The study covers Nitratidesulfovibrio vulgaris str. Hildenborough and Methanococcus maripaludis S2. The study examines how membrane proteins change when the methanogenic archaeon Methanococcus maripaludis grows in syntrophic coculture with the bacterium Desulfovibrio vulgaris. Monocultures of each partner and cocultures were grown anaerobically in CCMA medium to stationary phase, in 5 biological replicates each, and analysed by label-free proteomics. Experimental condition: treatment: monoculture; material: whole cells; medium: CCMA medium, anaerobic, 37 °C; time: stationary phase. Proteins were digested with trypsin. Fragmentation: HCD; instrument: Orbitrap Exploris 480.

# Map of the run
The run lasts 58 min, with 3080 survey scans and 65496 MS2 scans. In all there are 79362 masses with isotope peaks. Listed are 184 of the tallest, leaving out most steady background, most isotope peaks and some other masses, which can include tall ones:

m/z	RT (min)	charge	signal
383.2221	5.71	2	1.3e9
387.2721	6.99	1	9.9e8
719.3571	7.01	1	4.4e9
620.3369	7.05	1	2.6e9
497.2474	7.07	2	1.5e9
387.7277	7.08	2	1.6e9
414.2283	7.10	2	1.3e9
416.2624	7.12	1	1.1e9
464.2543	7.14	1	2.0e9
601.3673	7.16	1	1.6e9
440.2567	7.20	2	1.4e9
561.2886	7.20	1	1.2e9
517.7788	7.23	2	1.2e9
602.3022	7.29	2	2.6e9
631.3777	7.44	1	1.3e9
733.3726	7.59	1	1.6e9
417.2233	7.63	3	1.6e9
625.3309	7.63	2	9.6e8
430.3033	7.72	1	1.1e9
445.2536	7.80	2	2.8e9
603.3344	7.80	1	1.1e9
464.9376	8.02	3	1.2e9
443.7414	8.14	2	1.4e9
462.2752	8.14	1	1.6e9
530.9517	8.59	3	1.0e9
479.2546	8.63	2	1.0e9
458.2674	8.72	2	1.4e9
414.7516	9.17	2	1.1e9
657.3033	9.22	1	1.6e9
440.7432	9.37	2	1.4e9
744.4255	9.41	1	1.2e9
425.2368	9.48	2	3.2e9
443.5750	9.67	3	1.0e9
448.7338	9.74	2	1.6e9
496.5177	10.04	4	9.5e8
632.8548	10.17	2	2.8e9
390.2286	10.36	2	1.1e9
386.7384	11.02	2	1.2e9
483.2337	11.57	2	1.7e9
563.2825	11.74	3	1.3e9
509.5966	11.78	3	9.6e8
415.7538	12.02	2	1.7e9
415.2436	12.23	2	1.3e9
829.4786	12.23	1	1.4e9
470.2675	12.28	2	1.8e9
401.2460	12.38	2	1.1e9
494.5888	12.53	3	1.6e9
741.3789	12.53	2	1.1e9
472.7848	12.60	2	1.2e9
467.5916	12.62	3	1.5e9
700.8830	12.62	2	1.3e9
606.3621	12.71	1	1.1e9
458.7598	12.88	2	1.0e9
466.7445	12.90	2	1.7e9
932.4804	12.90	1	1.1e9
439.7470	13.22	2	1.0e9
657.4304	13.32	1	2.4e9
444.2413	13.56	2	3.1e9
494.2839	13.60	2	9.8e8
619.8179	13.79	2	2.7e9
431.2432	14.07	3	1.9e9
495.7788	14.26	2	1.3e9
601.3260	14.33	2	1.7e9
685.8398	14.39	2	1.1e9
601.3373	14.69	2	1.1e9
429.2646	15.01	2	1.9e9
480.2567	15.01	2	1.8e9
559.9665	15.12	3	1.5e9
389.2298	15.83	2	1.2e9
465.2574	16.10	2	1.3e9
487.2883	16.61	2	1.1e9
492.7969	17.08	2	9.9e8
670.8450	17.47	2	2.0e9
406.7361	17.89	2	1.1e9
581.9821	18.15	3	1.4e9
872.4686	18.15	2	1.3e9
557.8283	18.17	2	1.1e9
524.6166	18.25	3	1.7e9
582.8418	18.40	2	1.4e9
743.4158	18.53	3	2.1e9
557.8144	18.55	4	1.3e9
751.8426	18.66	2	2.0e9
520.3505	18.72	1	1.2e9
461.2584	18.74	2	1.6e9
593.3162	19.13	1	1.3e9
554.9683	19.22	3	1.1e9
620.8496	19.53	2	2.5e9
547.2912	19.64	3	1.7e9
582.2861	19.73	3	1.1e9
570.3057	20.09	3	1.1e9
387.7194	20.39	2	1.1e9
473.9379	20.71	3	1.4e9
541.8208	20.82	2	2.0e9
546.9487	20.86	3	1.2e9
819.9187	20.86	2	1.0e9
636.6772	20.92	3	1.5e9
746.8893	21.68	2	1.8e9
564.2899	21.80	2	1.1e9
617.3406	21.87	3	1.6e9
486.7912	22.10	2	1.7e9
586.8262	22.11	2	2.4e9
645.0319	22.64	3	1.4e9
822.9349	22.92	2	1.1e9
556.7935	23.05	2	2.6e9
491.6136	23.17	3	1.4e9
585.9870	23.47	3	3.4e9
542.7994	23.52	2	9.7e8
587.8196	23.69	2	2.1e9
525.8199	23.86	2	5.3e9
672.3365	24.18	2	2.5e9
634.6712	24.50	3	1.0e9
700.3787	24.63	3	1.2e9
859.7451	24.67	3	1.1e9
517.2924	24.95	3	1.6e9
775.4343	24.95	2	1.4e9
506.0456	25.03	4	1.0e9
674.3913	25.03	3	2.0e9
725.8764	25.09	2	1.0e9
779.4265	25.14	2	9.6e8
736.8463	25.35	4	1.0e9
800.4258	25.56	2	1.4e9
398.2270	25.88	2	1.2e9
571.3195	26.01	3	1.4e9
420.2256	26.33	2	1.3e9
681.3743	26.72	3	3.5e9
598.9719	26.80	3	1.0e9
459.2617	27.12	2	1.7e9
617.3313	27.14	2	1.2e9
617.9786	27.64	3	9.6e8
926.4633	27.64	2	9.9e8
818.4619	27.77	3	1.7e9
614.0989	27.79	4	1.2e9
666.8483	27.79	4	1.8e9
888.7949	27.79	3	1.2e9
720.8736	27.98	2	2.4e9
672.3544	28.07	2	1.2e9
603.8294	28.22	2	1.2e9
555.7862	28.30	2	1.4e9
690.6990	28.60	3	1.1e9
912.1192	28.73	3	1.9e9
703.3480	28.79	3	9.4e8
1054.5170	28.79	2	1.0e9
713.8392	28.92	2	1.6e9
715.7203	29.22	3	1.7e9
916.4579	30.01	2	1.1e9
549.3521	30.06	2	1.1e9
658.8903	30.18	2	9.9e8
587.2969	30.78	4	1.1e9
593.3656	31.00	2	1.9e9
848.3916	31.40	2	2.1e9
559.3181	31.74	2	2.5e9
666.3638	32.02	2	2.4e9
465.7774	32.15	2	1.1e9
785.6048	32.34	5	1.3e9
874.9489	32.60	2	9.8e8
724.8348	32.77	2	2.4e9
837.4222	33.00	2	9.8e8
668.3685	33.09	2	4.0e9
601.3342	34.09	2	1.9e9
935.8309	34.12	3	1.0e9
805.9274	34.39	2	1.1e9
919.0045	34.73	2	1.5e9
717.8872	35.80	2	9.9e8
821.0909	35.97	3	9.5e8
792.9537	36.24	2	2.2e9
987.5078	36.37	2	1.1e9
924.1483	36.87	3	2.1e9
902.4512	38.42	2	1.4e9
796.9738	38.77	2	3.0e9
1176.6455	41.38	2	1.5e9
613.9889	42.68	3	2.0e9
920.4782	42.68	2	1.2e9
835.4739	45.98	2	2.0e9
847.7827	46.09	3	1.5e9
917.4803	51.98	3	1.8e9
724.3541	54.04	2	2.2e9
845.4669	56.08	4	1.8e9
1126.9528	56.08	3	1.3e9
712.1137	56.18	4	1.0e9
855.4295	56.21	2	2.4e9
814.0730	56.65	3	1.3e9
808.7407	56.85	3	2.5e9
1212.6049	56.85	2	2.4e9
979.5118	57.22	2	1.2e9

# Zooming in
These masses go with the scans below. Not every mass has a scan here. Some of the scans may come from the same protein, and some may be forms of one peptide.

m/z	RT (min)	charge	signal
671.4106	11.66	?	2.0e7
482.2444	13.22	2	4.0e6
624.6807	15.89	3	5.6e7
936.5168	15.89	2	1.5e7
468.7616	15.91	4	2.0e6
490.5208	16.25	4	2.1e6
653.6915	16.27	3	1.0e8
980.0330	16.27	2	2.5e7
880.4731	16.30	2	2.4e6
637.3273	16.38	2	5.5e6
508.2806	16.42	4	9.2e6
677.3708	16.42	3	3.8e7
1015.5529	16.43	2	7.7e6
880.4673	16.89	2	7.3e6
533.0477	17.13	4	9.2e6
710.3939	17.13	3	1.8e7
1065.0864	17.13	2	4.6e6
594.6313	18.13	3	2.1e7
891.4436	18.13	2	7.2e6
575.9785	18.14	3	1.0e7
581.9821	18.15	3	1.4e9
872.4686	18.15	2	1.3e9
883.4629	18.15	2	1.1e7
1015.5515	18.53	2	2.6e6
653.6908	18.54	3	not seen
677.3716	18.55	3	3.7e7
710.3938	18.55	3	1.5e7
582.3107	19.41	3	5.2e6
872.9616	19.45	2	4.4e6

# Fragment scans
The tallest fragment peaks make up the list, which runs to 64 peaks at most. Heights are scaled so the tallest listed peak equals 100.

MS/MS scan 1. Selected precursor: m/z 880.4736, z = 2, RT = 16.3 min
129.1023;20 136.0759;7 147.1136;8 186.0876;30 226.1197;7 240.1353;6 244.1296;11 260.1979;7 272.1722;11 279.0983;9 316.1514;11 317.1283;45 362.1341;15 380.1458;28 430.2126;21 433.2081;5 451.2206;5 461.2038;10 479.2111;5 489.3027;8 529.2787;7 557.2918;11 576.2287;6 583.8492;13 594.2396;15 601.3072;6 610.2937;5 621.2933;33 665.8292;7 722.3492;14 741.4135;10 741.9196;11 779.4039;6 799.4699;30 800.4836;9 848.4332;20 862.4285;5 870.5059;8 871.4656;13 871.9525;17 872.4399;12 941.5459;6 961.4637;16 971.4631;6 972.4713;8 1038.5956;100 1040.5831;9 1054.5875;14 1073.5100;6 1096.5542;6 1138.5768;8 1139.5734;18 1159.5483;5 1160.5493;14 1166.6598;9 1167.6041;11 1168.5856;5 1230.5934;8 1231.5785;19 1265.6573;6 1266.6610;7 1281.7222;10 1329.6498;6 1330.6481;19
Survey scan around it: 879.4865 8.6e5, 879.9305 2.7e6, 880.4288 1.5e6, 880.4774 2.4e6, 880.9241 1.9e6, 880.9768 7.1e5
Interpreted peaks: nothing assigned
Sequence: unidentified

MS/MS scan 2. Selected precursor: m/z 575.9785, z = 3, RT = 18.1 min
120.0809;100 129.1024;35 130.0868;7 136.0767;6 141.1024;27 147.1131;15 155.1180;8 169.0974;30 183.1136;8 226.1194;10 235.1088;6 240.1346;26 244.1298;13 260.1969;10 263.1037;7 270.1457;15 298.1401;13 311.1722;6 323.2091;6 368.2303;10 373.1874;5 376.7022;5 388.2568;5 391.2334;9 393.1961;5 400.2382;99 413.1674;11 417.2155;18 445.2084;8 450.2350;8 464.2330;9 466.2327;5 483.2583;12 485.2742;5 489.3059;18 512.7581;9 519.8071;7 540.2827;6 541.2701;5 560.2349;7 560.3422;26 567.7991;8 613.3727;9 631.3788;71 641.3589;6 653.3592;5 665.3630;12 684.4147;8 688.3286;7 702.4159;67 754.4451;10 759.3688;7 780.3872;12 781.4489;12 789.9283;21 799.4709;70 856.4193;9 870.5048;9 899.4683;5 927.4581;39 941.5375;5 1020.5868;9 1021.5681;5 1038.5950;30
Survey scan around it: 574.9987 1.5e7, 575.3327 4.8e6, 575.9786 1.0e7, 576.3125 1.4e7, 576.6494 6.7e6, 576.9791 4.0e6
Interpreted peaks: {"imm. F": 120.0809, "y8++": 400.2382, "y6": 631.3788, "y8": 799.4709, "y7": 702.4159, "b9": 927.4581, "y1-H2O": 129.1024, "y11": 1038.5950, "internal-PA": 169.0974, "internal-PA-CO": 141.1024, "y5": 560.3422, "internal-PAA": 240.1346, "y16++": 789.9283, "a4": 417.2155, "y4": 489.3059, "y1": 147.1131, "internal-DT[-18.0106]V": 298.1401, "internal-DK": 244.1298, "internal-DT[-18.0106]VD": 413.1674, "internal-KPAA": 368.2303, "y2": 260.1969, "y8-H2O++": 391.2334, "b8": 856.4193, "y6-H2O": 613.3727, "y9": 870.5048, "b10++": 512.7581, "b9++": 464.2330, "y11-H2O": 1020.5868, "internal-T[-18.0106]V-CO": 155.1180, "b4": 445.2084, "internal-T[-18.0106]V": 183.1136, "b5": 560.2349, "y11++": 519.8071, "b2": 263.1037, "y1-NH3": 130.0868, "b6": 688.3286, "a2": 235.1088, "internal-AAPA": 311.1722, "y13++": 641.3589, "y11-NH3": 1021.5681, "y3": 388.2568, "a9": 899.4683, "y10": 941.5375, "b7++": 393.1961}
Sequence: FDT[-18.0106]VDKPAAPAAATQLK, moderate; alternatively FDTVD[-18.0106]KPAAPAAATQLK, very low
The doubt is over which residue is modified.

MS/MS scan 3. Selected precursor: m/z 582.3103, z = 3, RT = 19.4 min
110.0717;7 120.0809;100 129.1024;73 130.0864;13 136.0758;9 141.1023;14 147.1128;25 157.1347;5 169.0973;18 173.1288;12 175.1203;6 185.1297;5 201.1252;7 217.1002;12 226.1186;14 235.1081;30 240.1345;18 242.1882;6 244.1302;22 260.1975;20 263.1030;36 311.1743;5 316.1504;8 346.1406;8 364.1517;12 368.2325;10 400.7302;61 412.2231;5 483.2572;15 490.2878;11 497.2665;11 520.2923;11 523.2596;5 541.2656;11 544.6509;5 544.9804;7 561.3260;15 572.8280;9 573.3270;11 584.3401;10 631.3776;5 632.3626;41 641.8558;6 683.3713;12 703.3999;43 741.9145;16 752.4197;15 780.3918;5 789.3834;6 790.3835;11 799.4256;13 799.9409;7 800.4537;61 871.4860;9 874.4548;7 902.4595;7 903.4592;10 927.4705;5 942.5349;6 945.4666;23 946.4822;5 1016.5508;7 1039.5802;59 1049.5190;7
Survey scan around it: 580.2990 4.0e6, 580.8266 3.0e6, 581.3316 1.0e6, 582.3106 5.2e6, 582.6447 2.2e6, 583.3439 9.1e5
Interpreted peaks: {"imm. F": 120.0809, "y1-H2O": 129.1024, "y8": 800.4537, "y8++": 400.7302, "y11": 1039.5802, "y7": 703.3999, "y6": 632.3626, "b2": 263.1030, "a2": 235.1081, "y1": 147.1128, "b9": 945.4666, "internal-DK": 244.1302, "y2": 260.1975, "internal-PAA": 240.1345, "internal-PA": 169.0973, "y15++": 741.9145, "y5": 561.3260, "internal-PA-CO": 141.1023, "y1-NH3": 130.0864, "y16++": 799.4256, "b3": 364.1517, "internal-TV-CO": 173.1288, "y4": 490.2878, "internal-PAAATQ[+0.9840]": 541.2656, "y11++": 520.2923, "internal-KPAA": 368.2325, "y12++": 584.3401, "y9": 871.4860, "internal-DTV": 316.1504, "b3-H2O": 346.1406, "internal-TV": 201.1252, "y13++": 641.8558, "y2-H2O": 242.1882, "y10": 942.5349, "internal-AAPA": 311.1743, "internal-DKPA": 412.2231}
Sequence: FDTVDKPAAPAAATQ[+0.9840]LK, very high

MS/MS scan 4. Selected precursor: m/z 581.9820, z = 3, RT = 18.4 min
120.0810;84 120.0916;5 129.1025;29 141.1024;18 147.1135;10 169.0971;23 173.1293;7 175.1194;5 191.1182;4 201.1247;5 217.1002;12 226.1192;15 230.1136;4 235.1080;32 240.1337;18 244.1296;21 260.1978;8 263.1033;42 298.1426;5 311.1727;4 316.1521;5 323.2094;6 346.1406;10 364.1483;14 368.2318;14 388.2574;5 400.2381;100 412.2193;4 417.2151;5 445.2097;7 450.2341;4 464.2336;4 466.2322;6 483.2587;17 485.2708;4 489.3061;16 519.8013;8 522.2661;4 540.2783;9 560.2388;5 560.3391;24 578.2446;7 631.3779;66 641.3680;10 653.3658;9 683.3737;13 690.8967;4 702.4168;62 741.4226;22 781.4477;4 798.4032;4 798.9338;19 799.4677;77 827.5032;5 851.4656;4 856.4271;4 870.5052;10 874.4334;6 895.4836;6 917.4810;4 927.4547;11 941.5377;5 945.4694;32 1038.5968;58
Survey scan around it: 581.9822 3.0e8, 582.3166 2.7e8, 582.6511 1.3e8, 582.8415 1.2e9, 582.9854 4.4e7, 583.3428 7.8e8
Compared with scan 3, this peptide measures about 0.98 Da lighter. The peaks in common include scan 3's b2, b3, b9, y1 and y2. Moved by the same mass: scan 3's y4 to 489.3061, y5 to 560.3391, y6 to 631.3779, y7 to 702.4168, y8 to 799.4677.
Interpreted peaks: {"y8++": 400.2381, "imm. F": 120.0810, "y8": 799.4677, "y6": 631.3779, "y7": 702.4168, "y11": 1038.5968, "b2": 263.1033, "b9": 945.4694, "a2": 235.1080, "y1-H2O": 129.1025, "y5": 560.3391, "internal-PA": 169.0971, "y15++": 741.4226, "internal-DK": 244.1296, "y16++": 798.9338, "internal-PA-CO": 141.1024, "internal-PAA": 240.1337, "y4": 489.3061, "internal-KPAA": 368.2318, "b3": 364.1483, "b9-H2O": 927.4547, "y13++": 641.3680, "y9": 870.5052, "b3-H2O": 346.1406, "y1": 147.1135, "internal-PAAATQ": 540.2783, "y11++": 519.8013, "y2": 260.1978, "b4-H2O": 445.2097, "internal-TV-CO": 173.1293, "b5": 578.2446, "b8": 874.4334, "y10": 941.5377, "b5-H2O": 560.2388, "y3": 388.2574, "internal-DTV-H2O": 298.1426, "internal-TV": 201.1247, "internal-DTV": 316.1521, "internal-DKPA": 412.2193, "b9-H2O++": 464.2336, "y14++": 690.8967, "internal-AAPA": 311.1727, "b8-H2O": 856.4271, "a9": 917.4810, "internal-TQ": 230.1136}
Sequence: FDTVDKPAAPAAATQLK, very high

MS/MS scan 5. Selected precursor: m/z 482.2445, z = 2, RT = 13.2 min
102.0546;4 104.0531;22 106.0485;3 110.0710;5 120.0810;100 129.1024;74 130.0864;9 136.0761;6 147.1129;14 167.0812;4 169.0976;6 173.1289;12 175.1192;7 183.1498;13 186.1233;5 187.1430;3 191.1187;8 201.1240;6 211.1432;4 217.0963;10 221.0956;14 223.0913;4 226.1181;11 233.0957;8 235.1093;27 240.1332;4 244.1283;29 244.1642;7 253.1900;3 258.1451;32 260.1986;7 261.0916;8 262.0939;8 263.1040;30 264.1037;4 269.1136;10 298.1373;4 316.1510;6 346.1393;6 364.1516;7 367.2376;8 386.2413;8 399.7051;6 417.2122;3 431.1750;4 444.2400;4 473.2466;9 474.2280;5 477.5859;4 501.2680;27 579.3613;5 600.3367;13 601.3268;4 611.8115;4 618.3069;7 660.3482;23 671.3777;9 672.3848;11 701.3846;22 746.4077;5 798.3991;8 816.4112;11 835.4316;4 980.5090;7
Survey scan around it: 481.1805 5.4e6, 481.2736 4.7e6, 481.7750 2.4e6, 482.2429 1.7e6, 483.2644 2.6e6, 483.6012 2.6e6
Against scan 4, the neutral mass is about 780.45 Da lighter. Recurring here: that scan's b2 and b3. Moved by the same mass: scan 4's y11 to 258.1451 (y3 here).
Interpreted peaks: {"imm. F": 120.0810, "y3": 258.1451, "b2": 263.1040, "internal-DK": 244.1283, "a2": 235.1093, "y5": 501.2680, "y7": 701.3846, "y6": 600.3367, "internal-TV-CO": 173.1289, "y8": 816.4112, "y4": 386.2413, "y8-H2O": 798.3991, "b3": 364.1516, "internal-DTV": 316.1510, "y8-H2O++": 399.7051, "internal-TV": 201.1240, "b3-H2O": 346.1393, "internal-PA": 169.0976, "internal-DTVD": 431.1750, "y3-H2O": 240.1332}
Sequence: FDTVDKPAA, very high

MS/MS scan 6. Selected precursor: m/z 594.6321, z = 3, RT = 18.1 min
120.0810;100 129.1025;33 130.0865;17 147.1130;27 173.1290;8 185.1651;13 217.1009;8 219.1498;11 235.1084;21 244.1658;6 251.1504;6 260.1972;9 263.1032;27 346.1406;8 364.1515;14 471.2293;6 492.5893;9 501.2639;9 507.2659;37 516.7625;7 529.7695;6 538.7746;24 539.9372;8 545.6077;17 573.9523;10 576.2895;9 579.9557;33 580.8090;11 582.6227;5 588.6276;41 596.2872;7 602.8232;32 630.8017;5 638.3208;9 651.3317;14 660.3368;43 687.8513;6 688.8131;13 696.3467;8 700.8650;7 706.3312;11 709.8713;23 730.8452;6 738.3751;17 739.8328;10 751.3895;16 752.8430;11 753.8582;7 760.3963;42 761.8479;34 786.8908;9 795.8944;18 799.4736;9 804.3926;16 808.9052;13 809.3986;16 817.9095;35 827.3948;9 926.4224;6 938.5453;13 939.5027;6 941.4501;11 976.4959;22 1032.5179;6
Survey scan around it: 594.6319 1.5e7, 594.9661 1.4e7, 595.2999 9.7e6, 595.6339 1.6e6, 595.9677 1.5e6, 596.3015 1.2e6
Interpreted peaks: nothing assigned
Sequence: unknown

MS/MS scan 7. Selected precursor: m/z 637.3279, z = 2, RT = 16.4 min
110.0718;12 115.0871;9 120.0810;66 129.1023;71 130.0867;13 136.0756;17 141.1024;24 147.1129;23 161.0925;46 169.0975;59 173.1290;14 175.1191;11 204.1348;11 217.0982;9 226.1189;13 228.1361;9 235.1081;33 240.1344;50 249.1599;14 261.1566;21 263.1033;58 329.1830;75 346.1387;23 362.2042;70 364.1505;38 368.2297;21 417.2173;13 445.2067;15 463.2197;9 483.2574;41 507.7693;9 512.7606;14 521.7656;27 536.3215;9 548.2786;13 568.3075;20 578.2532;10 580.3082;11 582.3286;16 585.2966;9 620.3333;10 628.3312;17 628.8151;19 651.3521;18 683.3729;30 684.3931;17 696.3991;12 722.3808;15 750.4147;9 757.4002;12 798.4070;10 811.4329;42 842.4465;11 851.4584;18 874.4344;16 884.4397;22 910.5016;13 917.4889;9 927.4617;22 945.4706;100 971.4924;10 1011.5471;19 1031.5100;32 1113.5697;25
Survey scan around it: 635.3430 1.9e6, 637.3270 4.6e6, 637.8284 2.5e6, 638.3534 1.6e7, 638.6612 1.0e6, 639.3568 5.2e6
Compared with scan 5, this peptide measures about 310.17 Da heavier. Shared peaks include that scan's b2 and b3. Moved by the same mass: that scan's y3 to 568.3075 (y7 here), y4 to 696.3991 (y8 here), y5 to 811.4329 (y9 here), y6 to 910.5016 (y10 here), y7 to 1011.5471 (y11 here).
Interpreted peaks: {"b9": 945.4706, "y4": 329.1830, "imm. F": 120.0810, "internal-PA": 169.0975, "b2": 263.1033, "internal-PAA": 240.1344, "y2": 161.0925, "y9": 811.4329, "b3": 364.1505, "a2": 235.1081, "b10++": 521.7656, "b11": 1113.5697, "internal-PA-CO": 141.1024, "b3-H2O": 346.1387, "b9-H2O": 927.4617, "internal-KPAA": 368.2297, "y7": 568.3075, "parent-NH3++": 628.8151, "y11": 1011.5471, "b8": 874.4344, "b4-H2O": 445.2067, "b10-H2O++": 512.7606, "y10": 910.5016, "b11-H2O++": 548.2786, "y8": 696.3991, "b5": 578.2532, "b4": 463.2197}
Sequence: FDTVDKPAAPAAA, very high

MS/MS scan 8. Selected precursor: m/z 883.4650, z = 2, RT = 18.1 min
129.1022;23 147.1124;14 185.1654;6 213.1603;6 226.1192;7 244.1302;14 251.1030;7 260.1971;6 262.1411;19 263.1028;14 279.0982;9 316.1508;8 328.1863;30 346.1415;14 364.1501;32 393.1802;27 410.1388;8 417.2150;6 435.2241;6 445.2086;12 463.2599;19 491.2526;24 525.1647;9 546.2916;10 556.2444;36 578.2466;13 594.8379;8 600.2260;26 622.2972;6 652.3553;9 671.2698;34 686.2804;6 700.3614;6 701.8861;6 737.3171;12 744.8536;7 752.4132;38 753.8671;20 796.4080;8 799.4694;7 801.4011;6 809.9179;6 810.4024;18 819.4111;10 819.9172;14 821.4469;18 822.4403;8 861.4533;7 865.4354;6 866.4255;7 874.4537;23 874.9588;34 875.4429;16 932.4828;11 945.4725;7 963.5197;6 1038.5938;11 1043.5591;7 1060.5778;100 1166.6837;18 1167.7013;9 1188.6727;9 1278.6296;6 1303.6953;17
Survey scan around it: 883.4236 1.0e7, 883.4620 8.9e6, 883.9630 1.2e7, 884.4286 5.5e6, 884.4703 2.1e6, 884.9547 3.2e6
Interpreted peaks: nothing assigned
Sequence: unknown

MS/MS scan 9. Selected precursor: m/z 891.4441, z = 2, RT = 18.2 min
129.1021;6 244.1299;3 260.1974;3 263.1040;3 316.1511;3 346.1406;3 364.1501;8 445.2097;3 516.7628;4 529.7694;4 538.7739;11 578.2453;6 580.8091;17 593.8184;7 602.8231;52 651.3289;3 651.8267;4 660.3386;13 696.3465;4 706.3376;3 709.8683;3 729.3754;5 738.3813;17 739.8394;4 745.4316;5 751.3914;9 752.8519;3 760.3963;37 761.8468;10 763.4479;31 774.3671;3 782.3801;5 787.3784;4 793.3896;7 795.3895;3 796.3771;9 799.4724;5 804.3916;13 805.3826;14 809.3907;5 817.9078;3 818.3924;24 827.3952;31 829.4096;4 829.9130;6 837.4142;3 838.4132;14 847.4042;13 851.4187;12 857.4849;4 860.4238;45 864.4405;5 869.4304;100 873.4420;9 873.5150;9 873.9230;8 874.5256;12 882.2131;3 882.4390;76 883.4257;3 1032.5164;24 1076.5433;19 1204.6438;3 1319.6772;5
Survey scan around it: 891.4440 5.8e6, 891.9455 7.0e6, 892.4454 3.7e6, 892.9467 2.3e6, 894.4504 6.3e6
Interpreted peaks: nothing assigned
Sequence: unknown

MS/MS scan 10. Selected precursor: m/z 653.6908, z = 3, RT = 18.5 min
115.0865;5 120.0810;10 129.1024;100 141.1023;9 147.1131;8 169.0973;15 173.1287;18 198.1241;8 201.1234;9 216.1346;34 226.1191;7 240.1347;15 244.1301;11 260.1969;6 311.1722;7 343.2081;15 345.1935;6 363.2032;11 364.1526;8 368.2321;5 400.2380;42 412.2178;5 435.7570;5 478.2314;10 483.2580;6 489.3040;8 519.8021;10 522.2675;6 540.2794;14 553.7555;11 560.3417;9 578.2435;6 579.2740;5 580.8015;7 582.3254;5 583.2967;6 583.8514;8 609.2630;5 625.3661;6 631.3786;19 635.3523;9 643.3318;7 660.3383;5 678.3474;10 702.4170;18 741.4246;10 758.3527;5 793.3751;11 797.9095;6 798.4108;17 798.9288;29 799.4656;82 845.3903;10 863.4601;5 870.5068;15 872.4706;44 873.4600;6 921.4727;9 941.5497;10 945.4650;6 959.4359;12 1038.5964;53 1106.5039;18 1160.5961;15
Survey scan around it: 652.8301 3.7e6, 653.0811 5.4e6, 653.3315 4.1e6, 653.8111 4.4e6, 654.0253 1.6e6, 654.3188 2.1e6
Compared with scan 4, the neutral mass is about 215.13 Da heavier. The peaks in common include scan 4's y8, y8++, y9, y10, y11, y11++, y15++ and y16++. Moved by the same mass: that scan's b2 to 478.2314 (b4 here), b3 to 579.2740 (b5 here), b5 to 793.3751 (b7 here), b9 to 1160.5961 (b11 here).
Interpreted peaks: {"y1-H2O": 129.1024, "y8": 799.4656, "y11": 1038.5964, "y17++": 872.4706, "y8++": 400.2380, "b2": 216.1346, "y16++": 798.9288, "y6": 631.3786, "internal-TV-CO": 173.1287, "y7": 702.4170, "internal-PA": 169.0973, "y9": 870.5068, "internal-PAA": 240.1347, "b11": 1160.5961, "internal-PAAATQ": 540.2794, "b7": 793.3751, "b3": 363.2032, "internal-DK": 244.1301, "imm. F": 120.0810, "y10": 941.5497, "y11++": 519.8021, "y15++": 741.4246, "b4": 478.2314, "b6": 678.3474, "internal-PA-CO": 141.1023, "internal-TV": 201.1234, "y5": 560.3417, "b8": 921.4727, "internal-FDT": 364.1526, "y12++": 583.8514, "b2-H2O": 198.1241, "y4": 489.3040, "y1": 147.1131, "internal-AAPA": 311.1722, "b11++": 580.8015, "b3-H2O": 345.1935, "y2": 260.1969, "internal-DKPA": 412.2178, "y17-H2O++": 863.4601, "internal-KPAA": 368.2321, "b6-H2O": 660.3383, "y9++": 435.7570, "b5": 579.2740}
Sequence: SKFDTVDKPAAPAAATQLK, very high

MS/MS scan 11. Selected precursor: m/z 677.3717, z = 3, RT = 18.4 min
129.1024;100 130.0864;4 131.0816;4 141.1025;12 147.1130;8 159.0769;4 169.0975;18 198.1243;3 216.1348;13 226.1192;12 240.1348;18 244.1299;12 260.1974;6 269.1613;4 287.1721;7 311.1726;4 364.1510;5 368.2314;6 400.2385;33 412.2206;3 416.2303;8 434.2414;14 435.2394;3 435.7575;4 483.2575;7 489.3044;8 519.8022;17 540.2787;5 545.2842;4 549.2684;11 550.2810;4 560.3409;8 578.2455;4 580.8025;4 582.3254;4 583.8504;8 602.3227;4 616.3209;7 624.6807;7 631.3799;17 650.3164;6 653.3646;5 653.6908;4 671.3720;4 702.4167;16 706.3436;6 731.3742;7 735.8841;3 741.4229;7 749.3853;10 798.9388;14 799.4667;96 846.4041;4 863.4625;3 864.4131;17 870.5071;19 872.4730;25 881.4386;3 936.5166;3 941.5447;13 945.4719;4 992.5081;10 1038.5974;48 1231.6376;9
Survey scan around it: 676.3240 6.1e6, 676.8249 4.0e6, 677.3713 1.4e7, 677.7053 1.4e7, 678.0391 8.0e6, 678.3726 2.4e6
Against scan 10, this peptide measures about 71.04 Da heavier. Shared peaks include scan 10's y9++, y10, y11, y11++, y12++, y15++, y16++ and y17++. Moved by the same mass: scan 10's b2 to 287.1721 (b3 here), b3 to 434.2414 (b4 here), b4 to 549.2684 (b5 here), b5 to 650.3164 (b6 here), b6 to 749.3853 (b7 here).
Interpreted peaks: {"y1-H2O": 129.1024, "y8": 799.4667, "y11": 1038.5974, "y8++": 400.2385, "y17++": 872.4730, "y9": 870.5071, "internal-PAA": 240.1348, "internal-PA": 169.0975, "y6": 631.3799, "b8": 864.4131, "y11++": 519.8022, "y7": 702.4167, "y16++": 798.9388, "b4": 434.2414, "internal-SK": 216.1348, "y10": 941.5447, "internal-DK": 244.1299, "internal-PA-CO": 141.1025, "b5": 549.2684, "b9": 992.5081, "b7": 749.3853, "b12": 1231.6376, "y1": 147.1130, "b4-H2O": 416.2303, "y4": 489.3044, "y5": 560.3409, "y12++": 583.8504, "b3": 287.1721, "y18+++": 624.6807, "y15++": 741.4229, "b7-H2O": 731.3742, "b12++": 616.3209, "y2": 260.1974, "b6": 650.3164, "internal-KPAA": 368.2314, "internal-FDT": 364.1510, "internal-PAAATQ": 540.2787, "y9++": 435.7575, "y1-NH3": 130.0864, "a2": 131.0816, "b8-H2O": 846.4041, "b2": 159.0769, "b3-H2O": 269.1613, "y19+++": 653.6908, "b11++": 580.8025, "internal-AAPA": 311.1726, "parent-H2O+++": 671.3720, "b10++": 545.2842, "b15++": 735.8841, "y18++": 936.5166, "y17-H2O++": 863.4625, "internal-DKPA": 412.2206, "internal-SK-H2O": 198.1243}
Sequence: ASKFDTVDKPAAPAAATQLK, very high

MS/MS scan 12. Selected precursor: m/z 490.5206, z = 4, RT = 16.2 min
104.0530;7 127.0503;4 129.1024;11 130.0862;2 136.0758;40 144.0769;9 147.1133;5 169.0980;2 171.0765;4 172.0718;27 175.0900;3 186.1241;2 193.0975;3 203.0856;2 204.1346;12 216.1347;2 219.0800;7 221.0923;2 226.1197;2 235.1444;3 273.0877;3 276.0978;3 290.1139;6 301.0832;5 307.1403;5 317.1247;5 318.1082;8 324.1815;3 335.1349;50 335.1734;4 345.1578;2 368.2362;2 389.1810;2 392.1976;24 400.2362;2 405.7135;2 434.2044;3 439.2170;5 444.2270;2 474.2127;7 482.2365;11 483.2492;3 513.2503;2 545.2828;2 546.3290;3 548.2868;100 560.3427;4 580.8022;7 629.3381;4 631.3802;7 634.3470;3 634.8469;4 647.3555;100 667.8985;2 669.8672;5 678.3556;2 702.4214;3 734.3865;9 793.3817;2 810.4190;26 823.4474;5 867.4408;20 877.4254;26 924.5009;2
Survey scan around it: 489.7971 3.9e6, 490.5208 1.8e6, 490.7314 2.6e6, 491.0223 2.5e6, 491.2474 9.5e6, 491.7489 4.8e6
The same neutral mass as scan 10, in a different charge state, but 2 min earlier. Recurring here: scan 10's b6, b7, b11++, y1, y5, y6, y7 and y8++.
Interpreted peaks: {"y1-H2O": 129.1024, "y6": 631.3802, "b11++": 580.8022, "y1": 147.1133, "y5": 560.3427, "b12++": 629.3381, "y7": 702.4214, "y1-NH3": 130.0862, "b2": 216.1347, "b6": 678.3556, "y8++": 400.2362, "y10-NH3": 924.5009, "b7": 793.3817, "b10++": 545.2828}
Sequence: SKFDTVDKPAAPAAATQLK, high

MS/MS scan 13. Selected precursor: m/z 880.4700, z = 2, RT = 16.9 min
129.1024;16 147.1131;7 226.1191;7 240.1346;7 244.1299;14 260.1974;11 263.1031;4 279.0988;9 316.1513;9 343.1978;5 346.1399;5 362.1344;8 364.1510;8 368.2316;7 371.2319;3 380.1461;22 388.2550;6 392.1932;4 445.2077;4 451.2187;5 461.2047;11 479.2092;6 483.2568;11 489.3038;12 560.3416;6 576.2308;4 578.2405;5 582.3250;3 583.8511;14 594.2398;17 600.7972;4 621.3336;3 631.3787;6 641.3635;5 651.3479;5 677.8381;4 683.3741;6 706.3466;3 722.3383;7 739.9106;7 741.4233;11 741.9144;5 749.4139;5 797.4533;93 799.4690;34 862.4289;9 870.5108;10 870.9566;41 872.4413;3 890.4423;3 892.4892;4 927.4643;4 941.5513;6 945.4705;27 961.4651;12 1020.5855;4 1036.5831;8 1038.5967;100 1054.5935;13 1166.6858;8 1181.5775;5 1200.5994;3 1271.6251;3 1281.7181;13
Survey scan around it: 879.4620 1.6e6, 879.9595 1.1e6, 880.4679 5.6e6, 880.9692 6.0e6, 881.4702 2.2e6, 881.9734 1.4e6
Interpreted peaks: nothing assigned
Sequence: unknown

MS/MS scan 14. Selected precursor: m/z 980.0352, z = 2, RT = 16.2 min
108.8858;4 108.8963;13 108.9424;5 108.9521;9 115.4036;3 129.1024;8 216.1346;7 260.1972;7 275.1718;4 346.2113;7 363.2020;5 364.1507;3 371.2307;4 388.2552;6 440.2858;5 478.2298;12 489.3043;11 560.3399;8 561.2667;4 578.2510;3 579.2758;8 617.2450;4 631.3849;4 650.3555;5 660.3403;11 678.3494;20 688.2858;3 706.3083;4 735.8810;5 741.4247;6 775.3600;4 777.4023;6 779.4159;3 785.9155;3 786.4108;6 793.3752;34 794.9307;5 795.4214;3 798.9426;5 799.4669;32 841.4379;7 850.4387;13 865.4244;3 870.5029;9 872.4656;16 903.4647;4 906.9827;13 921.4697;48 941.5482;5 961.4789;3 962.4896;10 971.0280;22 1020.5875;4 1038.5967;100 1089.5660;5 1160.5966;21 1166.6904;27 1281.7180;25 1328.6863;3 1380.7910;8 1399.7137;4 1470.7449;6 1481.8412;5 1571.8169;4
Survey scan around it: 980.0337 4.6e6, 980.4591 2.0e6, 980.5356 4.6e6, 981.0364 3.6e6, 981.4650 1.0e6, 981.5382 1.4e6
Same neutral mass as scan 12, at another charge and at about the same time. Shared peaks include scan 12's b2, b6, b7, y5 and y6.
Interpreted peaks: {"y11": 1038.5967, "b8": 921.4697, "b7": 793.3752, "y8": 799.4669, "y12": 1166.6904, "y13": 1281.7180, "parent-H2O++": 971.0280, "b11": 1160.5966, "b6": 678.3494, "y17++": 872.4656, "b17++": 850.4387, "b18++": 906.9827, "b4": 478.2298, "b6-H2O": 660.3403, "y4": 489.3043, "y9": 870.5029, "y1-H2O": 129.1024, "y14": 1380.7910, "b5": 579.2758, "y5": 560.3399, "y2": 260.1972, "b2": 216.1346, "b17-H2O++": 841.4379, "y3": 388.2552, "b16-H2O++": 777.4023, "b15": 1470.7449, "b16++": 786.4108, "y15++": 741.4247, "b10": 1089.5660, "y16++": 798.9426, "y10": 941.5482, "y15": 1481.8412, "b15++": 735.8810, "a6": 650.3555, "b3": 363.2020, "y6": 631.3849, "b14": 1399.7137, "b8-H2O": 903.4647, "b7-H2O": 775.3600, "y3-NH3": 371.2307, "b16": 1571.8169, "y11-H2O": 1020.5875, "b5-H2O": 561.2667, "internal-FDT": 364.1507, "b13": 1328.6863}
Sequence: SKFDTVDKPAAPAAATQLK, very high

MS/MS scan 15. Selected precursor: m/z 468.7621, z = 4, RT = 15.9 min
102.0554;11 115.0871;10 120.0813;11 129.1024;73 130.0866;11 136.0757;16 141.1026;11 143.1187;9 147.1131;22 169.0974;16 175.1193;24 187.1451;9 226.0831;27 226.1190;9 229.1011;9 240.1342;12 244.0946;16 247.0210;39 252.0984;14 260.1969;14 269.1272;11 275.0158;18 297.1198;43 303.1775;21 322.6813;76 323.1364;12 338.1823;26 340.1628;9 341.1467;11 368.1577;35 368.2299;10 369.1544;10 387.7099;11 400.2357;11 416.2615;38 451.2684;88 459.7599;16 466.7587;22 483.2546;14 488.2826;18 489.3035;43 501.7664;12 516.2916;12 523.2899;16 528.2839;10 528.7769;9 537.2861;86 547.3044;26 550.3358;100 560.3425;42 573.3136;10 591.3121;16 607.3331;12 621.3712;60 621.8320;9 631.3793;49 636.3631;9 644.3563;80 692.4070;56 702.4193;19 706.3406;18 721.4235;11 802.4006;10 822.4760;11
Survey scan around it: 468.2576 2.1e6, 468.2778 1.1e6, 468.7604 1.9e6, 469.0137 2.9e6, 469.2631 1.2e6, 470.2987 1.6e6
Relative to scan 10, the neutral mass is about 87.03 Da lighter. Shared peaks include scan 10's y1, y2, y4, y5, y6, y7 and y8++. Moved by the same mass, divided by the ion's charge: that scan's b6 to 591.3121 (b5 here), b7 to 706.3406 (b6 here), b11++ to 537.2861 (b10++ here).
Interpreted peaks: {"b10++": 537.2861, "y1-H2O": 129.1024, "y6": 631.3793, "y4": 489.3035, "y5": 560.3425, "y1": 147.1131, "y7": 702.4193, "b6": 706.3406, "b5": 591.3121, "y2": 260.1969, "internal-PAA": 240.1342, "b9++": 501.7664, "y1-NH3": 130.0866, "imm. F": 120.0813, "y8++": 400.2357, "internal-KPAA": 368.2299, "b10-H2O++": 528.2839, "b10-NH3++": 528.7769}
Sequence: KFDTVDKPAAPAAATQLK, very high

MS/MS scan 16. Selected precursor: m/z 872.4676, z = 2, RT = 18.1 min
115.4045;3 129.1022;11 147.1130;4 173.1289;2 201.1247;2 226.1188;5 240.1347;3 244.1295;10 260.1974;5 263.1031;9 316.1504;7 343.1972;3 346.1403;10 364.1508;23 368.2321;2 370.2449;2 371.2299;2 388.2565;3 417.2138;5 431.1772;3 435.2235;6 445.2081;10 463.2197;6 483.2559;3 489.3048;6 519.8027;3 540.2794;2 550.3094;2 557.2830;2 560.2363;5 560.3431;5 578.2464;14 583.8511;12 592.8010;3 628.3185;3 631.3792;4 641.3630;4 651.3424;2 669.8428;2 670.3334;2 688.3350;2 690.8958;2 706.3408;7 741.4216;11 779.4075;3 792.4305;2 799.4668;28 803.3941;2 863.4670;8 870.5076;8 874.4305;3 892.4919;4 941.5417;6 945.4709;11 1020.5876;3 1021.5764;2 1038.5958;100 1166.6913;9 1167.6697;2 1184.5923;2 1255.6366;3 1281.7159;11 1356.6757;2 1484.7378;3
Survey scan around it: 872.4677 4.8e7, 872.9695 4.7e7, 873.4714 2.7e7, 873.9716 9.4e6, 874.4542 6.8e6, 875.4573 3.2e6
The same neutral mass as scan 4, at another charge and at about the same time. Recurring here: that scan's y8, y9, y10, y11, y11++, y13++, y14++ and y15++.
Interpreted peaks: {"y11": 1038.5958, "y8": 799.4668, "b3": 364.1508, "b5": 578.2464, "y12++": 583.8511, "b9": 945.4709, "y1-H2O": 129.1022, "y13": 1281.7159, "y15++": 741.4216, "internal-DK": 244.1295, "b4-H2O": 445.2081, "b3-H2O": 346.1403, "b2": 263.1031, "y12": 1166.6913, "y9": 870.5076, "parent-H2O++": 863.4670, "internal-DTV": 316.1504, "b6": 706.3408, "y10": 941.5417, "b4": 463.2197, "y4": 489.3048, "a4": 435.2235, "y2": 260.1974, "b5-H2O": 560.2363, "y5": 560.3431, "y13++": 641.3630, "y6": 631.3792, "y1": 147.1130, "y11++": 519.8027, "b12++": 592.8010, "b8": 874.4305, "y11-H2O": 1020.5876, "b15": 1484.7378, "b13++": 628.3185, "internal-DTVD": 431.1772, "y3": 388.2565, "internal-VDK": 343.1972, "internal-PAA": 240.1347, "b13": 1255.6366, "b14-H2O++": 669.8428, "b12": 1184.5923, "b14": 1356.6757, "internal-TV-CO": 173.1289, "b6-H2O": 688.3350, "internal-PAAATQ": 540.2794, "b7": 803.3941, "y3-NH3": 371.2299, "b11++": 557.2830, "y14++": 690.8958, "internal-TV": 201.1247, "internal-KPAA": 368.2321, "y11-NH3": 1021.5764, "y3-H2O": 370.2449, "b14-NH3++": 670.3334}
Sequence: FDTVDKPAAPAAATQLK, very high

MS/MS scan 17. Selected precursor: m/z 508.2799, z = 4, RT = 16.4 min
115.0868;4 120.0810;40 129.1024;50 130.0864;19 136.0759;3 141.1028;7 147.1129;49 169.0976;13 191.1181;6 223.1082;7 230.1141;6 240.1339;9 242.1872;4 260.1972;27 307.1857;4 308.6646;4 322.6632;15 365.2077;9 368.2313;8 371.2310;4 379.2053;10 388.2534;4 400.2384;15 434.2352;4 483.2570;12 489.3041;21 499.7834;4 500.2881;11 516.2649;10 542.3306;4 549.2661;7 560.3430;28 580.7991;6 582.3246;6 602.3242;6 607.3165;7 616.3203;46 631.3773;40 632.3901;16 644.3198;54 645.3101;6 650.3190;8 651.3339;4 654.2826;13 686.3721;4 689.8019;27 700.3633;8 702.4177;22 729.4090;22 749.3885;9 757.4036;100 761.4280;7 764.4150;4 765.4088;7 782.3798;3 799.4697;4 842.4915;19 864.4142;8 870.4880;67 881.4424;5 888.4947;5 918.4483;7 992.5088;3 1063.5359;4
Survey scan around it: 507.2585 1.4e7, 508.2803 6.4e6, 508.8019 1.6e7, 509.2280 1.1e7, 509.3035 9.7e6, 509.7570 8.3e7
The same neutral mass as scan 11, at another charge, but 2 min earlier. Shared peaks include that scan's y1, y2, y4, y5, y6, y7, y8 and y8++.
Interpreted peaks: {"y1-H2O": 129.1024, "y1": 147.1129, "b12++": 616.3203, "y6": 631.3773, "imm. F": 120.0810, "y5": 560.3430, "y2": 260.1972, "y7": 702.4177, "y4": 489.3041, "y1-NH3": 130.0864, "y8++": 400.2384, "internal-PA": 169.0976, "internal-PAA": 240.1339, "b7": 749.3885, "internal-KPAA": 368.2313, "b6": 650.3190, "b14++": 700.3633, "b8": 864.4142, "b5": 549.2661, "internal-PA-CO": 141.1028, "b12-H2O++": 607.3165, "b11++": 580.7991, "internal-TQ": 230.1141, "y5-H2O": 542.3306, "y8": 799.4697, "y3": 388.2534, "b4": 434.2352, "y2-H2O": 242.1872, "y6-H2O++": 307.1857, "y3-NH3": 371.2310, "b9": 992.5088}
Sequence: ASKFDTVDKPAAPAAATQLK, very high

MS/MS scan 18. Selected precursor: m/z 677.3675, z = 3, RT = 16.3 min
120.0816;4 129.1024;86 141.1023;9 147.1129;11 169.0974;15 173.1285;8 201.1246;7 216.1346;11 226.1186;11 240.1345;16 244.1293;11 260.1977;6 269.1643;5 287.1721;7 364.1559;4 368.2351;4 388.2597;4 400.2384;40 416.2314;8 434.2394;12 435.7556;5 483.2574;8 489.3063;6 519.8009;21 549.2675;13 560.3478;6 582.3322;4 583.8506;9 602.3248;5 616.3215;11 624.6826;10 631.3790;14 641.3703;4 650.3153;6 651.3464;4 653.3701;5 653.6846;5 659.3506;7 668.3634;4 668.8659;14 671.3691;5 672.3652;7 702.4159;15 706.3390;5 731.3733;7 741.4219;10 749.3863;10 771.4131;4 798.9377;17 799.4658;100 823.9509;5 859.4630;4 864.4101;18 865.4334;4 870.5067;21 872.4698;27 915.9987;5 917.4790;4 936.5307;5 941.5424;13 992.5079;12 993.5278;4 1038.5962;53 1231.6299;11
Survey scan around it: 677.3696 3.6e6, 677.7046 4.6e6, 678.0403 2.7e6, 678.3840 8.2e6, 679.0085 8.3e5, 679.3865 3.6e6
Same neutral mass as scan 17, at another charge and at about the same time. The peaks in common include scan 17's y2, y3, y4, y5, y6, y7, y8 and y8++.
Interpreted peaks: {"y8": 799.4658, "y1-H2O": 129.1024, "y11": 1038.5962, "y8++": 400.2384, "y17++": 872.4698, "y11++": 519.8009, "y9": 870.5067, "b8": 864.4101, "y16++": 798.9377, "internal-PAA": 240.1345, "internal-PA": 169.0974, "y7": 702.4159, "y6": 631.3790, "y10": 941.5424, "b5": 549.2675, "b4": 434.2394, "b9": 992.5079, "internal-DK": 244.1293, "internal-SK": 216.1346, "b12++": 616.3215, "y1": 147.1129, "b12": 1231.6299, "b7": 749.3863, "y18+++": 624.6826, "y15++": 741.4219, "internal-PA-CO": 141.1023, "y12++": 583.8506, "internal-TV-CO": 173.1285, "b4-H2O": 416.2314, "b3": 287.1721, "b7-H2O": 731.3733, "internal-TV": 201.1246, "b6": 650.3153, "y5": 560.3478, "y4": 489.3063, "y2": 260.1977, "y9++": 435.7556, "parent-H2O+++": 671.3691, "b3-H2O": 269.1643, "b16++": 771.4131, "y13++": 641.3703, "y3": 388.2597, "imm. F": 120.0816}
Sequence: ASKFDTVDKPAAPAAATQLK, very high

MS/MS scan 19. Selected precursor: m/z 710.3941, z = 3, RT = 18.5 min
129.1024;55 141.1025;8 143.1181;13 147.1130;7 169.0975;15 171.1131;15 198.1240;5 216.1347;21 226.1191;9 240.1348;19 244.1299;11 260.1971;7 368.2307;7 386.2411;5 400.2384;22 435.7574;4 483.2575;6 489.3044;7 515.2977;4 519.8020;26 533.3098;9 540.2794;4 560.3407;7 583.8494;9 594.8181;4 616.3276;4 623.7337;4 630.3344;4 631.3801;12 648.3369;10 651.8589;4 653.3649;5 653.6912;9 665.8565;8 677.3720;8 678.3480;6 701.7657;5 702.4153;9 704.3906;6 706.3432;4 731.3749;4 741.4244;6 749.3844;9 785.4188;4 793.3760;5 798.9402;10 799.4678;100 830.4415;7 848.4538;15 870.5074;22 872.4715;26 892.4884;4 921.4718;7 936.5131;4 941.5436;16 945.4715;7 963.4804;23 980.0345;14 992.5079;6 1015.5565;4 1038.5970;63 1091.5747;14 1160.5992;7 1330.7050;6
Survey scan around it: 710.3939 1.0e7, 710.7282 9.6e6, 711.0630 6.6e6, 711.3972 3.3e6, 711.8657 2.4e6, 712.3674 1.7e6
Against scan 11, the neutral mass is about 99.07 Da heavier. The two peak together, so the shorter may have broken off the longer in the ion source. The peaks in common include that scan's y11, y11++, y12++, y15++, y16++, y17++, y18++ and y19+++. Shifted by that mass: that scan's b3 to 386.2411 (b4 here), b4 to 533.3098 (b5 here), b5 to 648.3369 (b6 here), b6 to 749.3844 (b7 here), b7 to 848.4538 (b8 here).
Interpreted peaks: {"y8": 799.4678, "y11": 1038.5970, "y1-H2O": 129.1024, "y17++": 872.4715, "y11++": 519.8020, "b9": 963.4804, "y9": 870.5074, "y8++": 400.2384, "internal-SK": 216.1347, "b3-H2O": 240.1348, "y10": 941.5436, "internal-PA": 169.0975, "b8": 848.4538, "b2": 171.1131, "y19++": 980.0345, "b10": 1091.5747, "a2": 143.1181, "y6": 631.3801, "internal-DK": 244.1299, "b6": 648.3369, "y16++": 798.9402, "y7": 702.4153, "b7": 749.3844, "b5": 533.3098, "y12++": 583.8494, "y19+++": 653.6912, "b13++": 665.8565, "y20+++": 677.3720, "internal-PA-CO": 141.1025, "b9-H2O": 945.4715, "y1": 147.1130, "y5": 560.3407, "y4": 489.3044, "b8-H2O": 830.4415, "b4-H2O": 368.2307, "y2": 260.1971, "parent-H2O+++": 704.3906, "y15++": 741.4244, "b13": 1330.7050, "b4": 386.2411, "internal-SK-H2O": 198.1240, "y18++": 936.5131, "y9++": 435.7574, "y20++": 1015.5565, "b7-H2O": 731.3749, "internal-PAAATQ": 540.2794, "b16++": 785.4188, "b11++": 594.8181, "b5-H2O": 515.2977, "b12++": 630.3344}
Sequence: VASKFDTVDKPAAPAAATQLK, very high

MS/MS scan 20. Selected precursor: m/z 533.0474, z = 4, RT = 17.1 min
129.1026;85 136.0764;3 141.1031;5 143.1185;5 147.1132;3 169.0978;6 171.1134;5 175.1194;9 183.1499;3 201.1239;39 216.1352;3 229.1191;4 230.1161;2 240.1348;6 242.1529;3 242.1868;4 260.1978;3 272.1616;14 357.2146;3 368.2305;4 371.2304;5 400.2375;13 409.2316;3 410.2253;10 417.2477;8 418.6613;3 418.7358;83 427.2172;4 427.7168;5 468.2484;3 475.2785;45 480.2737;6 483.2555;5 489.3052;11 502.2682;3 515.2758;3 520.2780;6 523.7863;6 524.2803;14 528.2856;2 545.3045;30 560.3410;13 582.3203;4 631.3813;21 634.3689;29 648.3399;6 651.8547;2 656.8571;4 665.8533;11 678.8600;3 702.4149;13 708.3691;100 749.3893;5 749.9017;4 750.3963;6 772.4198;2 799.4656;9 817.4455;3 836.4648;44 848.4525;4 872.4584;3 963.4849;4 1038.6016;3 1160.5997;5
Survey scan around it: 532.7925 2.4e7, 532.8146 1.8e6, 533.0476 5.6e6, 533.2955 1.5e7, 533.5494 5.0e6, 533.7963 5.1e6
The same neutral mass as scan 19, in a different charge state. The peaks in common include scan 19's y4, y5, y6, y7, y8, y8++, y11 and y17++.
Interpreted peaks: {"y1-H2O": 129.1026, "y6": 631.3813, "y5-NH3++": 272.1616, "y5": 560.3410, "y8++": 400.2375, "y7": 702.4149, "y4": 489.3052, "b13++": 665.8533, "y8": 799.4656, "b3-H2O": 240.1348, "b6": 648.3399, "b2": 171.1134, "y3-NH3": 371.2304, "a2": 143.1185, "b7": 749.3893, "y2-H2O": 242.1868, "b15++": 749.9017, "b8": 848.4525, "b9": 963.4849, "b13-H2O++": 656.8571, "b4-H2O": 368.2305, "y17++": 872.4584, "y1": 147.1132, "y11": 1038.6016, "y2": 260.1978}
Sequence: VASKFDTVDKPAAPAAATQLK, very high

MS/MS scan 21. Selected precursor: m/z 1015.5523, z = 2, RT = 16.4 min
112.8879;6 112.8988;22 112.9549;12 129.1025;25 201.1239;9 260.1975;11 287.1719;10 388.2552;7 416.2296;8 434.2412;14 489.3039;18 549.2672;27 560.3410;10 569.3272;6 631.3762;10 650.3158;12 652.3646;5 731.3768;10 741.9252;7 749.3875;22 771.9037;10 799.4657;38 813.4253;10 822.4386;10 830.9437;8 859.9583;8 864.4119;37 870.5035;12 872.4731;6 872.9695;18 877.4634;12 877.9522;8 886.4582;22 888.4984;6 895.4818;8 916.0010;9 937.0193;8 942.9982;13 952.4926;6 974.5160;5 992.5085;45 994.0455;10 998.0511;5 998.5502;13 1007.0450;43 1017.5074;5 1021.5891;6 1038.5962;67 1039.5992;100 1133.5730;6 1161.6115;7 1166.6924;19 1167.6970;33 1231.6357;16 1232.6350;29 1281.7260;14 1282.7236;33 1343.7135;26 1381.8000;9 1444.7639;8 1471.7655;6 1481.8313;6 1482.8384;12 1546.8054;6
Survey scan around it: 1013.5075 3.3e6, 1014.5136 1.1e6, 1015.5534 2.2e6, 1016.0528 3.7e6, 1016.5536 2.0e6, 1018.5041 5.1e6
The same neutral mass as scan 17, in a different charge state and at about the same time. Shared peaks include scan 17's b8, b9, y2, y3, y4, y5, y6 and y8.
Interpreted peaks: {"y11": 1038.5962, "b9": 992.5085, "parent-NH3++": 1007.0450, "y8": 799.4657, "b8": 864.4119, "b5": 549.2672, "y1-H2O": 129.1025, "b7": 749.3875, "y12": 1166.6924, "y4": 489.3039, "b12": 1231.6357, "y13": 1281.7260, "b4": 434.2412, "b6": 650.3158, "y9": 870.5035, "y2": 260.1975, "b7-H2O": 731.3768, "y5": 560.3410, "b3": 287.1719, "y6": 631.3762, "internal-TV": 201.1239, "b4-H2O": 416.2296, "y3": 388.2552, "y17++": 872.4731, "y15": 1481.8313}
Sequence: ASKFDTVDKPAAPAAATQLK, very high

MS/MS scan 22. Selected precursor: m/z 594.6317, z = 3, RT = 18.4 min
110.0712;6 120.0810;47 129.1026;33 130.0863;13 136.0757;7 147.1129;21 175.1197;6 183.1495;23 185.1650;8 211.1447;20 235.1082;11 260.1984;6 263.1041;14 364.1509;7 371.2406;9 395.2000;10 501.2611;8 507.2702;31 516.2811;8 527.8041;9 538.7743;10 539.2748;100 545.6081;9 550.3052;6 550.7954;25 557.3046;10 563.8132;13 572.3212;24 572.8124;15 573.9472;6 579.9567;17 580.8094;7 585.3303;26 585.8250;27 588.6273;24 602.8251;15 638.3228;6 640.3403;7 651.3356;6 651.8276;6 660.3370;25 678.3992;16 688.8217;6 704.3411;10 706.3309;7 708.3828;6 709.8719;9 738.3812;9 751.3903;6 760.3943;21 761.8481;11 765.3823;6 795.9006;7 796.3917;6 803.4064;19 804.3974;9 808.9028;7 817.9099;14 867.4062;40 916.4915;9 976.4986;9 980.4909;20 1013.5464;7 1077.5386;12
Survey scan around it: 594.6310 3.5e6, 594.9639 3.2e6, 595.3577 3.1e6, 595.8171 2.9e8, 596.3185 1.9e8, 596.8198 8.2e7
Interpreted peaks: nothing assigned
Sequence: no peptide assigned

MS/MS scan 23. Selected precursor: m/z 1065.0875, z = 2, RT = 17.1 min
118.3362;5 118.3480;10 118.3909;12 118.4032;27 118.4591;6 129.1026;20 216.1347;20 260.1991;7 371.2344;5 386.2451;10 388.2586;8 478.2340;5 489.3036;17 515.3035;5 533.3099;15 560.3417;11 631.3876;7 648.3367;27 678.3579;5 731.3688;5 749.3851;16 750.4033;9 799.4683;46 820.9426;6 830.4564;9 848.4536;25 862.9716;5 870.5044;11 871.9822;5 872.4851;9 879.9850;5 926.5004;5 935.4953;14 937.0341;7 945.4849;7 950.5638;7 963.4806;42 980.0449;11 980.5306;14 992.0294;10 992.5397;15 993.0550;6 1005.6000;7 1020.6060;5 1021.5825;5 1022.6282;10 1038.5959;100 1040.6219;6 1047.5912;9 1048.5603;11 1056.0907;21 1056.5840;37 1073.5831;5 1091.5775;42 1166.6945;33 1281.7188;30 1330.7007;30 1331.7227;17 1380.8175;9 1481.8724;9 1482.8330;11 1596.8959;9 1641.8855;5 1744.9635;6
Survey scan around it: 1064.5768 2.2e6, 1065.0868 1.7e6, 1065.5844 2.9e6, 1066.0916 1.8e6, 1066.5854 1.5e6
The same neutral mass as scan 19, at another charge. The peaks in common include scan 19's b13, y2, y4, y5, y8, y9, y11 and y19++.
Interpreted peaks: {"y11": 1038.5959, "y8": 799.4683, "b10": 1091.5775, "b9": 963.4806, "parent-NH3++": 1056.5840, "y12": 1166.6945, "b13": 1330.7007, "y13": 1281.7188, "b6": 648.3367, "b8": 848.4536, "parent-H2O++": 1056.0907, "internal-SK": 216.1347, "y1-H2O": 129.1026, "y4": 489.3036, "b7": 749.3851, "b20++ 13C": 992.5397, "b5": 533.3099, "b19++": 935.4953, "y9": 870.5044, "y19++": 980.0449, "y5": 560.3417, "b20++": 992.0294, "b4": 386.2451, "y3": 388.2586, "y2": 260.1991, "b17++": 820.9426, "b7-H2O": 731.3688, "internal-SKFD": 478.2340, "b5-H2O": 515.3035, "y11-NH3": 1021.5825, "y3-NH3": 371.2344}
Sequence: VASKFDTVDKPAAPAAATQLK, very high

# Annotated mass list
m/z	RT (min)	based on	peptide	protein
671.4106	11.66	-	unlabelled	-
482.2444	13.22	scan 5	FDTVDKPAA	slp
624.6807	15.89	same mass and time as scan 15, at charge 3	KFDTVDKPAAPAAATQLK	slp
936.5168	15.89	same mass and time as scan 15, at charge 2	KFDTVDKPAAPAAATQLK	slp
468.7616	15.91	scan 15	KFDTVDKPAAPAAATQLK	slp
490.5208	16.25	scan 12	SKFDTVDKPAAPAAATQLK	slp
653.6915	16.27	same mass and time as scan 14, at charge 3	SKFDTVDKPAAPAAATQLK	slp
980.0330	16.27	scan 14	SKFDTVDKPAAPAAATQLK	slp
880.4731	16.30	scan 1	unlabelled	-
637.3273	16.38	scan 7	FDTVDKPAAPAAA	slp
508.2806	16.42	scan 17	ASKFDTVDKPAAPAAATQLK	slp
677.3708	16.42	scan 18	ASKFDTVDKPAAPAAATQLK	slp
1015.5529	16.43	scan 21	ASKFDTVDKPAAPAAATQLK	slp
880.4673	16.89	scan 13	unlabelled	-
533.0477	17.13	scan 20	VASKFDTVDKPAAPAAATQLK	slp
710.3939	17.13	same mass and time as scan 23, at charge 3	VASKFDTVDKPAAPAAATQLK	slp
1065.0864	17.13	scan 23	VASKFDTVDKPAAPAAATQLK	slp
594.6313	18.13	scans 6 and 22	unlabelled	-
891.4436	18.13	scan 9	unlabelled	-
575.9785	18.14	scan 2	FDT[-18.0106]VDKPAAPAAATQLK (site uncertain)	slp
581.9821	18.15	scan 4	FDTVDKPAAPAAATQLK	slp
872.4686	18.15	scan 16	FDTVDKPAAPAAATQLK	slp
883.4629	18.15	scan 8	unlabelled	-
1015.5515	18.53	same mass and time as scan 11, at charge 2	ASKFDTVDKPAAPAAATQLK	slp
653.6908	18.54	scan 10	SKFDTVDKPAAPAAATQLK	slp
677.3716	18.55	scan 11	ASKFDTVDKPAAPAAATQLK	slp
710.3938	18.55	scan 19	VASKFDTVDKPAAPAAATQLK	slp
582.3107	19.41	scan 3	FDTVDKPAAPAAATQ[+0.9840]LK	slp
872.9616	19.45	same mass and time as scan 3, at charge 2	FDTVDKPAAPAAATQ[+0.9840]LK	slp

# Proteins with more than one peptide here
- Scans 2, 3, 4, 5, 7, 10, 11, 12, 14, 15, 16, 17, 18, 19, 20, 21 and 23: 7 peptides of S-layer protein (slp, Q6M088). These scans cover residues 321-341 of its 575 residues.